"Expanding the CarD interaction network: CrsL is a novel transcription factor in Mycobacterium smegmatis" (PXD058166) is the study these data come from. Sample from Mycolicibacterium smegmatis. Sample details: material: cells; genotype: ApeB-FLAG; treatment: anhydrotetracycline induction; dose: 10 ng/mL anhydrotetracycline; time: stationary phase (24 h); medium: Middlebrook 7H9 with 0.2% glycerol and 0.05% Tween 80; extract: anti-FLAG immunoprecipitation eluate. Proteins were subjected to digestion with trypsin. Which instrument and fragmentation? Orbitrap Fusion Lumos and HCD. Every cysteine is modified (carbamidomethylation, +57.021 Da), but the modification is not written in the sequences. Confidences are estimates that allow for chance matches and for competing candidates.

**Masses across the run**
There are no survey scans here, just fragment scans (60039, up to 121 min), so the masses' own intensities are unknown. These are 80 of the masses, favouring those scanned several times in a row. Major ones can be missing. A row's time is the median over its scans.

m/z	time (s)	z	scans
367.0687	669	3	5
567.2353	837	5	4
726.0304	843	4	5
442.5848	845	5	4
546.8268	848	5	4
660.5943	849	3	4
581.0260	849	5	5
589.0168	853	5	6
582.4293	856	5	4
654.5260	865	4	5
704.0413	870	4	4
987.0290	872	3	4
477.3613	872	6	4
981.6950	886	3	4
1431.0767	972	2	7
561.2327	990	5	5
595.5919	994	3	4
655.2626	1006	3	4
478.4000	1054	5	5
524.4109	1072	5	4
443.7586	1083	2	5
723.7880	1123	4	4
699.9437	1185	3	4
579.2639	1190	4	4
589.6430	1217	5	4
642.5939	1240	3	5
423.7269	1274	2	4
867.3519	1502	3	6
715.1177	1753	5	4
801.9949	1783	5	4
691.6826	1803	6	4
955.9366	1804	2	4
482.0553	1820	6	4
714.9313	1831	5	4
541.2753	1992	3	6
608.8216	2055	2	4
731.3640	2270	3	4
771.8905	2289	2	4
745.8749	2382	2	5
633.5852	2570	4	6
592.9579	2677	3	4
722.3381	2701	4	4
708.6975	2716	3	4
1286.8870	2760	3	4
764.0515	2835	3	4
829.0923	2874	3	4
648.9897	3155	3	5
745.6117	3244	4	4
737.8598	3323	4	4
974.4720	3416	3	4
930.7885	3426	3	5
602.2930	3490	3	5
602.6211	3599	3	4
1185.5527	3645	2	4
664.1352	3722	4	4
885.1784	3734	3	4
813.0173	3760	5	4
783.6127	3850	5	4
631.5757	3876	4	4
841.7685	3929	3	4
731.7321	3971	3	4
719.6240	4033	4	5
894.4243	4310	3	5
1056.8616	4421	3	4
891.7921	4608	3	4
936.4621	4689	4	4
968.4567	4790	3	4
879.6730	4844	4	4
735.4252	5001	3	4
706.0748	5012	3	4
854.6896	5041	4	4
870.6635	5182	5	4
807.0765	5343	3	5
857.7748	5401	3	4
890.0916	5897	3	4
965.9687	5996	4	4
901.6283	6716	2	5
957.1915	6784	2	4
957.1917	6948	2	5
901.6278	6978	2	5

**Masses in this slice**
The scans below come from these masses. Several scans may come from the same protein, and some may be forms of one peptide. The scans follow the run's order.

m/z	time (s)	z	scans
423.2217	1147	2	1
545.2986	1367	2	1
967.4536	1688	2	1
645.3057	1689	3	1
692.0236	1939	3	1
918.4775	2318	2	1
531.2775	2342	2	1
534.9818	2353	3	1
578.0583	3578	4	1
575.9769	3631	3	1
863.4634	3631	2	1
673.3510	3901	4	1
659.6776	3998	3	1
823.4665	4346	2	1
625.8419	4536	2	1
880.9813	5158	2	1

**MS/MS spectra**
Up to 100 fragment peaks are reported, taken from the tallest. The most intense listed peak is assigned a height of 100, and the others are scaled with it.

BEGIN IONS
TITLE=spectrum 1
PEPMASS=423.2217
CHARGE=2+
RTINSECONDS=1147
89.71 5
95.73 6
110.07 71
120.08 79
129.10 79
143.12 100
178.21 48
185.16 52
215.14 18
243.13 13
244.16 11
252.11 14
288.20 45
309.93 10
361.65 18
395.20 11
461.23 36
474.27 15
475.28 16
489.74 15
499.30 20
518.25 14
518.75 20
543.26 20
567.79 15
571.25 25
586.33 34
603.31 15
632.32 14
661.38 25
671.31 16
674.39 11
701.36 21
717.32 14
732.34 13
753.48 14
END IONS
Call: LEEADLR [85%]
From: Pentapeptide repeat protein MfpA (mfpA, A0QSY0)
Labelled peaks: a2 at 215.14 | b2 at 243.13 | y2 at 288.20 | y4 at 474.27 | y5 at 603.31 | y6 at 732.34

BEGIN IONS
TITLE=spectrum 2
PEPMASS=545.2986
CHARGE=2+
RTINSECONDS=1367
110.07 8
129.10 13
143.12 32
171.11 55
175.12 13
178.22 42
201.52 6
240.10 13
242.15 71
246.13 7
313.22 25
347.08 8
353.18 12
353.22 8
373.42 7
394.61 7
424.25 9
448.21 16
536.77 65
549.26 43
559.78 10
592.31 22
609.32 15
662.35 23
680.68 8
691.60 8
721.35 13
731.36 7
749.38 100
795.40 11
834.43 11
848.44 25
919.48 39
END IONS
Call: VAAVSLTGSER [99%]
From: [NADP+] succinate-semialdehyde dehydrogenase (MSMEG_6452, A0R678)
Labelled peaks: a2 at 143.12 | b2 at 171.11 | y1 at 175.12 | b3 at 242.15 | y4 at 448.21 | y5 at 549.26 | y6 at 662.35 | y7-H2O at 731.36 | y7 at 749.38 | y8 at 848.44 | y9 at 919.48

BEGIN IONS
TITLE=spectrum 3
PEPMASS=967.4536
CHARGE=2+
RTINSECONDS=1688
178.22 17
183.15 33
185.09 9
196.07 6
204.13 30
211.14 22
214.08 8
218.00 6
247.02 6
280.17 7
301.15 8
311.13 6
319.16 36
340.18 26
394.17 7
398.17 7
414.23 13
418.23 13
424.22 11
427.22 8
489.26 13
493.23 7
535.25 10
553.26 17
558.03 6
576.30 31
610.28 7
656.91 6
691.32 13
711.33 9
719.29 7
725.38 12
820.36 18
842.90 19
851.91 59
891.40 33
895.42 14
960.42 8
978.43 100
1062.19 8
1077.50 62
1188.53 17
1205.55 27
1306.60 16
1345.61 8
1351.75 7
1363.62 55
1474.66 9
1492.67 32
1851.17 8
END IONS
Call: GSSPIEGTQVSAEDSAVDGK [99%]
From: Uncharacterized protein (MSMEI_0387, I7FD99)
Labelled peaks: int. PI-CO at 183.15 | int. SP at 185.09 | y2 at 204.13 | int. PI at 211.14 | b3-H2O at 214.08 | y3-H2O at 301.15 | b4-H2O at 311.13 | y3 at 319.16 | int. PIE at 340.18 | y4 at 418.23 | b5-H2O at 424.22 | int. SPIE at 427.22 | y5 at 489.26 | b6-H2O at 553.26 | y6 at 576.30 | b7-H2O at 610.28 | y7 at 691.32 | b8-H2O at 711.33 | y8 at 820.36 | y17-H2O++ at 842.90 | y17++ at 851.91 | y9 at 891.40 | y18++ at 895.42 | y10-H2O at 960.42 | y10 at 978.43 | y11 at 1077.50 | y12-NH3 at 1188.53 | y12 at 1205.55 | y13 at 1306.60 | y14-H2O at 1345.61 | y14 at 1363.62 | y15-H2O at 1474.66 | y15 at 1492.67

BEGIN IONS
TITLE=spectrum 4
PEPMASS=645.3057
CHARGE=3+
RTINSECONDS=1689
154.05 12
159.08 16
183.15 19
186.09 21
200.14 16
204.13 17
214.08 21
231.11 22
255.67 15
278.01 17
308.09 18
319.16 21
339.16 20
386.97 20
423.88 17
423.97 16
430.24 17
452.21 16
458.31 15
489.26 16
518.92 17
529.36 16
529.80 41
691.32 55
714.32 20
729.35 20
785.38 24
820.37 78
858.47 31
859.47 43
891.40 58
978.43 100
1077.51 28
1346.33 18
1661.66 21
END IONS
The same neutral mass as scan 3, at another charge and at about the same time. Shared peaks include scan 3's y2, y3, y5, y7, y8, y9, y10 and y11.
Call: GSSPIEGTQVSAEDSAVDGK [90%]
From: Uncharacterized protein (MSMEI_0387, I7FD99)
Labelled peaks: int. GT at 159.08 | y2 at 204.13 | b3-H2O at 214.08 | y3 at 319.16 | y5 at 489.26 | y7 at 691.32 | b8 at 729.35 | y8 at 820.37 | y9 at 891.40 | y10 at 978.43 | y11 at 1077.51

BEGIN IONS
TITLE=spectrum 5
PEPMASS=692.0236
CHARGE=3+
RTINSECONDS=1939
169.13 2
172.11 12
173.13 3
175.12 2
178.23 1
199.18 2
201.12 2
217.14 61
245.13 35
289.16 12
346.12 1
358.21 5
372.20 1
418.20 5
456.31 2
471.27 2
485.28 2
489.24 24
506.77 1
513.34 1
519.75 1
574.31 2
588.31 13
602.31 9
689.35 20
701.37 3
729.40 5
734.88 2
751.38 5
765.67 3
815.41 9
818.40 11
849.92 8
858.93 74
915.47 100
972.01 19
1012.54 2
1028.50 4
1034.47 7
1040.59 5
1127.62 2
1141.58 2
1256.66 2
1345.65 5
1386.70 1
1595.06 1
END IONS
Call: MLISQRPTLSEETVAENR [99%]
From: DNA-directed RNA polymerase subunit alpha (rpoA, A0QSL8)
Labelled peaks: int. IS-CO at 173.13 | y1 at 175.12 | int. IS at 201.12 | a2 at 217.14 | b2 at 245.13 | y2 at 289.16 | int. SEE at 346.12 | b3 at 358.21 | int. SQR at 372.20 | y3 at 418.20 | int. ISQR at 485.28 | y4 at 489.24 | y5 at 588.31 | y6 at 689.35 | b6 at 729.40 | b13-H2O++ at 734.88 | y13++ at 751.38 | y14++ at 815.41 | y7 at 818.40 | y15-H2O++ at 849.92 | y15++ at 858.93 | y16++ at 915.47 | y17++ at 972.01 | y9 at 1034.47 | b9 at 1040.59 | b10 at 1127.62 | b11 at 1256.66 | y12 at 1345.65
Probably mixed in: RVAGSMVASGDMAHATHPNYPERHEPGHLIEVNAGPVLK, charge 6, m/z 691.68; its peaks: y4 at 456.31 | b5 at 471.27 | y5 at 513.34 | b6 at 602.31 | b7 at 701.37

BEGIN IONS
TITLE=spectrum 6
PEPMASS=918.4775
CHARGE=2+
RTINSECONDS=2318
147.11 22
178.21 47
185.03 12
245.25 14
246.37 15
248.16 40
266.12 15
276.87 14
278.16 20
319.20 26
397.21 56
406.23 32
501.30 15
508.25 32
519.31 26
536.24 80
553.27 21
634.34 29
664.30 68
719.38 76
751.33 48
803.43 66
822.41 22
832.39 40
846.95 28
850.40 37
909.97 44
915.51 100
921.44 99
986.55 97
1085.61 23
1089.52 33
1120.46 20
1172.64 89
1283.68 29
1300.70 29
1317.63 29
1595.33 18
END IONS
Call: [Acetyl]-TSPAHQSVAPALDLSATK [99%]
From: Cobalt transporter subunit (CbtB) (MSMEG_6090, A0R573)
Labelled peaks: y1 at 147.11 | y2 at 248.16 | int. HQ at 266.12 | y3 at 319.20 | int. PALD at 397.21 | y4 at 406.23 | y5-H2O at 501.30 | a5 at 508.25 | y5 at 519.31 | b5 at 536.24 | y6 at 634.34 | b6 at 664.30 | y14++ at 719.38 | b7 at 751.33 | y16++ at 803.43 | a8 at 822.41 | b8-H2O at 832.39 | y17++ at 846.95 | b8 at 850.40 | y9 at 915.51 | b9 at 921.44 | y10 at 986.55 | y11 at 1085.61 | b11 at 1089.52 | y12 at 1172.64 | y13-NH3 at 1283.68 | y13 at 1300.70 | b13 at 1317.63

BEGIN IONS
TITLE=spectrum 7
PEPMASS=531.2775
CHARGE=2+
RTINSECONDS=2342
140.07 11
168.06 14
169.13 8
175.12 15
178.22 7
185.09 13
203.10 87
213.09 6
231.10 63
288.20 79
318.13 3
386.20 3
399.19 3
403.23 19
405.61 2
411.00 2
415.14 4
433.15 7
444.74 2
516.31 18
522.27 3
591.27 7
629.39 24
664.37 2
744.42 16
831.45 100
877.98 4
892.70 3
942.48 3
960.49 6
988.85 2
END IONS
Call: TESDLLDIR [99%]
From: DNA-directed RNA polymerase subunit alpha (rpoA, A0QSL8)
Labelled peaks: y1 at 175.12 | a2 at 203.10 | b2-H2O at 213.09 | b2 at 231.10 | y2 at 288.20 | b3 at 318.13 | y3-NH3 at 386.20 | y3 at 403.23 | b4-H2O at 415.14 | b4 at 433.15 | y4 at 516.31 | precursor-H2O++ at 522.27 | y5 at 629.39 | y6 at 744.42 | y7 at 831.45 | y8-H2O at 942.48 | y8 at 960.49

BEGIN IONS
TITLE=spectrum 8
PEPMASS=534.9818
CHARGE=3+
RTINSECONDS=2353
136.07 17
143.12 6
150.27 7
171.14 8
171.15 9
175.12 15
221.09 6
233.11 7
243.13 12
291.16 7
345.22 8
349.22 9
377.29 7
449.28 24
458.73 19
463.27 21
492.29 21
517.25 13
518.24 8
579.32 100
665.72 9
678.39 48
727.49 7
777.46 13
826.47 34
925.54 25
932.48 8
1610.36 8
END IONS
Call: GKRLELEVVSFAVR [99%]
From: Uncharacterized protein (MSMEI_0387, I7FD99)
Labelled peaks: y1 at 175.12 | int. LE at 243.13 | y3 at 345.22 | b6++ at 349.22 | b8++ at 463.27 | y4 at 492.29 | y5 at 579.32 | y6 at 678.39 | y7 at 777.46 | b7 at 826.47 | b8 at 925.54

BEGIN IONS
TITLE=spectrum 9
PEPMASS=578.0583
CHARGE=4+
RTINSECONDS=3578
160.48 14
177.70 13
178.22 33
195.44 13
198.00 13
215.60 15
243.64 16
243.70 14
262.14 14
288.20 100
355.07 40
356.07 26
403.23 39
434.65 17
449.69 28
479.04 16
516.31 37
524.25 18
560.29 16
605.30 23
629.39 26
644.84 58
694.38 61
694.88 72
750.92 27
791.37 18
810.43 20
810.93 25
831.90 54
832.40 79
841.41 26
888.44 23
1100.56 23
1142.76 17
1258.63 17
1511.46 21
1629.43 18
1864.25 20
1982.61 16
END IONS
Relative to scan 7, this peptide measures about 1247.66 Da heavier. The peaks in common include that scan's y2, y3, y4 and y5.
Call: EGVHTVGELVARTESDLLDIR [90%]
From: DNA-directed RNA polymerase subunit alpha (rpoA, A0QSL8)
Labelled peaks: y2 at 288.20 | y3 at 403.23 | y4 at 516.31 | b5 at 524.25 | b6-H2O at 605.30 | y5 at 629.39 | y11++ at 644.84 | y12++ at 694.38 | y12++ M+1 at 694.88 | y13++ at 750.92 | b8-H2O at 791.37 | b16-H2O++ at 831.90 | b16-NH3++ at 832.40 | b17-H2O++ at 888.44

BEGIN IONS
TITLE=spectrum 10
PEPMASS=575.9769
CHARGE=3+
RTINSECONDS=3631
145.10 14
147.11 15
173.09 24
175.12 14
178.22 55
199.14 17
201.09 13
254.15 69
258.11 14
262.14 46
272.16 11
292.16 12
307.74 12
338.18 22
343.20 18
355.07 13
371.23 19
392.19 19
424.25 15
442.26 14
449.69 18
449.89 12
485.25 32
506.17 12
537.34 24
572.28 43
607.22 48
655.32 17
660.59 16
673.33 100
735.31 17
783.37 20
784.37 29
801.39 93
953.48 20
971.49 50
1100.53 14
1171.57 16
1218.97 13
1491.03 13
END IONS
Call: ATVVALAEGLQTSFYR [99%]
From: O-methyltransferase, putative (MSMEG_5173, A0R2N1)
Labelled peaks: a2 at 145.10 | b2 at 173.09 | y1 at 175.12 | int. VV at 199.14 | int. AE at 201.09 | b3-H2O at 254.15 | int. AEG at 258.11 | b3 at 272.16 | y2 at 338.18 | int. LQT at 343.20 | b4 at 371.23 | y6-H2O++ at 392.19 | b5-H2O at 424.25 | b5 at 442.26 | y3 at 485.25 | b6-H2O at 537.34 | y4 at 572.28 | y5-H2O at 655.32 | y5 at 673.33 | y6-H2O at 783.37 | y6 at 801.39 | y8-H2O at 953.48 | y8 at 971.49 | y9 at 1100.53 | y10 at 1171.57

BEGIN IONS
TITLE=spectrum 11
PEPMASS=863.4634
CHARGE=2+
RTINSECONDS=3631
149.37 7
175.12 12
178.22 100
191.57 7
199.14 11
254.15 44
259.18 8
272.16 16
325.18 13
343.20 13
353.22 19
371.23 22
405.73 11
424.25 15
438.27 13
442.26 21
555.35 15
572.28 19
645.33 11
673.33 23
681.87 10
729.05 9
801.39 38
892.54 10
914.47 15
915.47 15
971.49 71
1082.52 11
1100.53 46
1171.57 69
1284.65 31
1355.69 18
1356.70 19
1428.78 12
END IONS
Same neutral mass as scan 10, at another charge and at about the same time. Shared peaks include that scan's b5, y1, y4, y5, y6, y8, y9 and y10.
Call: ATVVALAEGLQTSFYR [99%]
From: O-methyltransferase, putative (MSMEG_5173, A0R2N1)
Labelled peaks: y1 at 175.12 | int. VV at 199.14 | b3-H2O at 254.15 | b3 at 272.16 | int. LQT-H2O at 325.18 | int. LQT at 343.20 | b4-H2O at 353.22 | b4 at 371.23 | b5-H2O at 424.25 | b5 at 442.26 | b6 at 555.35 | y4 at 572.28 | y5 at 673.33 | y6 at 801.39 | y7 at 914.47 | y7 M+1 at 915.47 | y8 at 971.49 | y9-H2O at 1082.52 | y9 at 1100.53 | y10 at 1171.57 | y11 at 1284.65 | y12 at 1355.69 | y12 M+1 at 1356.70

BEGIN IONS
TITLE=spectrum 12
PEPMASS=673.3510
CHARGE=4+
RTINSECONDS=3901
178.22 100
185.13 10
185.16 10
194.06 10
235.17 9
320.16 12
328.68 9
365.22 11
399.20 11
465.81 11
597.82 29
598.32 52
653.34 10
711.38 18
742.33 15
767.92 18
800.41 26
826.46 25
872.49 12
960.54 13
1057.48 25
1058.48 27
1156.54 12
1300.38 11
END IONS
Call: RPDGLIKDPMAVQLVDSIDFDFAK [90%]
From: O-methyltransferase, putative (MSMEG_5173, A0R2N1)
Labelled peaks: y3 at 365.22 | int. PMAV at 399.20 | b11++ at 597.82 | b13++ at 711.38 | y6 at 742.33 | b14++ at 767.92 | y9 at 1057.48 | y9 M+1 at 1058.48 | y10 at 1156.54

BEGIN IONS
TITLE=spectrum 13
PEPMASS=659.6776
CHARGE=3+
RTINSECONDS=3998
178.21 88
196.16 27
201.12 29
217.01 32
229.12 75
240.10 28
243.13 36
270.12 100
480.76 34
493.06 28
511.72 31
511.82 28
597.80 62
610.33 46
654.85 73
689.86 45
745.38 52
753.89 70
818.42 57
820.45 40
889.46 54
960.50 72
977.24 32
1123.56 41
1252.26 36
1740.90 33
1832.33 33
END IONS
Call: IDIEQALAYAAAHGLAVHGG [99%]
From: Pentapeptide repeat protein MfpA (mfpA, A0QSY0)
Labelled peaks: a2 at 201.12 | b2 at 229.12 | int. IE at 243.13 | y3 at 270.12 | y13++ at 597.80 | y7 at 610.33 | y15++ at 689.86 | y16-NH3++ at 745.38 | y16++ at 753.89 | y9 at 818.42 | y10 at 889.46 | y11 at 960.50 | y12 at 1123.56

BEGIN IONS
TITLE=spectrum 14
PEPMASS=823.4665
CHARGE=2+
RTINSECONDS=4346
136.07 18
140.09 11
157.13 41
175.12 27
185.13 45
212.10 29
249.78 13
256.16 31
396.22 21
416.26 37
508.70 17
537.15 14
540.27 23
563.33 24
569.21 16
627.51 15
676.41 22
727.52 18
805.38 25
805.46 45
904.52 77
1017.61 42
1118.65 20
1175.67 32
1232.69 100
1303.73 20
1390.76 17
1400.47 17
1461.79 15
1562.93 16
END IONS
Call: ALASAGGTLVELFGLAR [99%]
From: DNA-directed RNA polymerase subunit alpha (rpoA, A0QSL8)
Labelled peaks: a2 at 157.13 | y1 at 175.12 | b2 at 185.13 | b3 at 256.16 | b5-H2O at 396.22 | y4 at 416.26 | y5 at 563.33 | y6 at 676.41 | y7 at 805.46 | y8 at 904.52 | y9 at 1017.61 | y10 at 1118.65 | y11 at 1175.67 | y12 at 1232.69 | y13 at 1303.73 | y14 at 1390.76 | y15 at 1461.79

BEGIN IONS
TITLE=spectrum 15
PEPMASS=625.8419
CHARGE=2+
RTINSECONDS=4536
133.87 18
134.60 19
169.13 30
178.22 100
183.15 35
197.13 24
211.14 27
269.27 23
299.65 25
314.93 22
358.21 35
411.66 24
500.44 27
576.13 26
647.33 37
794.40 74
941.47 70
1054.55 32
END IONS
Call: VPLFFMLMPR [90%]
From: Uncharacterized protein (MSMEI_0387, I7FD99)
Labelled peaks: a2 at 169.13 | int. PL-CO at 183.15 | b2 at 197.13 | int. PL at 211.14 | int. PLF at 358.21 | y5 at 647.33 | y6 at 794.40 | y7 at 941.47 | y8 at 1054.55

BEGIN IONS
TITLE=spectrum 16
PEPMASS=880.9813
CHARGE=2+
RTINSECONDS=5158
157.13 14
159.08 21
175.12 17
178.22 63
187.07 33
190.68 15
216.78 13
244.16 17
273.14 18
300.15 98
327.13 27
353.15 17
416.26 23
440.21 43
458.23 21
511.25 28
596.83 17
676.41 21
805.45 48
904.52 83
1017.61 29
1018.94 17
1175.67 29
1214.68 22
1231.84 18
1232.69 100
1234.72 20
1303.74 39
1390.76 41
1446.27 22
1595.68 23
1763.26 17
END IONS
Relative to scan 14, this peptide measures about 115.03 Da heavier. Recurring here: scan 14's y6, y7, y8, y9, y11, y12, y13 and y14. Shifted by that mass: that scan's b2 to 300.15 (b3 here).
Call: DALASAGGTLVELFGLAR [99%]
From: DNA-directed RNA polymerase subunit alpha (rpoA, A0QSL8)
Labelled peaks: a2 at 159.08 | y1 at 175.12 | b2 at 187.07 | b3 at 300.15 | y4 at 416.26 | b5-H2O at 440.21 | b5 at 458.23 | b6-H2O at 511.25 | y6 at 676.41 | y7 at 805.45 | y8 at 904.52 | y9 at 1017.61 | y11 at 1175.67 | y12-H2O at 1214.68 | y12 at 1232.69 | y13 at 1303.74 | y14 at 1390.76

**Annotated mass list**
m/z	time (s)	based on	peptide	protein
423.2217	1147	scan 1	LEEADLR	mfpA
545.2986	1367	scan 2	VAAVSLTGSER	[NADP+] succinate-semialdehyde dehydrogenase (A0R678)
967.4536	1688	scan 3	GSSPIEGTQVSAEDSAVDGK	Uncharacterized protein (I7FD99)
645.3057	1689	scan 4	GSSPIEGTQVSAEDSAVDGK	Uncharacterized protein (I7FD99)
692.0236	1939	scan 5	MLISQRPTLSEETVAENR	rpoA
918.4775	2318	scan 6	[Acetyl]-TSPAHQSVAPALDLSATK	Cobalt transporter subunit (CbtB) (A0R573)
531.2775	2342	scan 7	TESDLLDIR	rpoA
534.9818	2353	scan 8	GKRLELEVVSFAVR	Uncharacterized protein (I7FD99)
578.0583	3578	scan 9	EGVHTVGELVARTESDLLDIR	rpoA
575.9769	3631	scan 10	ATVVALAEGLQTSFYR	O-methyltransferase, putative (A0R2N1)
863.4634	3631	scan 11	ATVVALAEGLQTSFYR	O-methyltransferase, putative (A0R2N1)
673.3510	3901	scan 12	RPDGLIKDPMAVQLVDSIDFDFAK	O-methyltransferase, putative (A0R2N1)
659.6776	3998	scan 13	IDIEQALAYAAAHGLAVHGG	mfpA
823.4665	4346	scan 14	ALASAGGTLVELFGLAR	rpoA
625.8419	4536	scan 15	VPLFFMLMPR	Uncharacterized protein (I7FD99)
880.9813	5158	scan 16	DALASAGGTLVELFGLAR	rpoA

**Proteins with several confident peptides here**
- Scans 1 and 13: 2 peptides of Pentapeptide repeat protein MfpA (mfpA, A0QSY0). These scans cover residues 147-153 and 172-191 of its 191 residues.
- Scans 3, 4, 8 and 15: 3 peptides of Uncharacterized protein (MSMEI_0387, I7FD99). These scans cover residues 31-44 and 55-84 of its 84 residues.
- Scans 5, 7, 9, 14 and 16: 5 peptides of DNA-directed RNA polymerase subunit alpha (rpoA, A0QSL8). These scans cover residues 1-18, 206-223 and 267-287 of its 350 residues.
- Scans 10, 11 and 12: 2 peptides of O-methyltransferase, putative (MSMEG_5173, A0R2N1). These scans cover residues 33-56 and 86-101 of its 278 residues.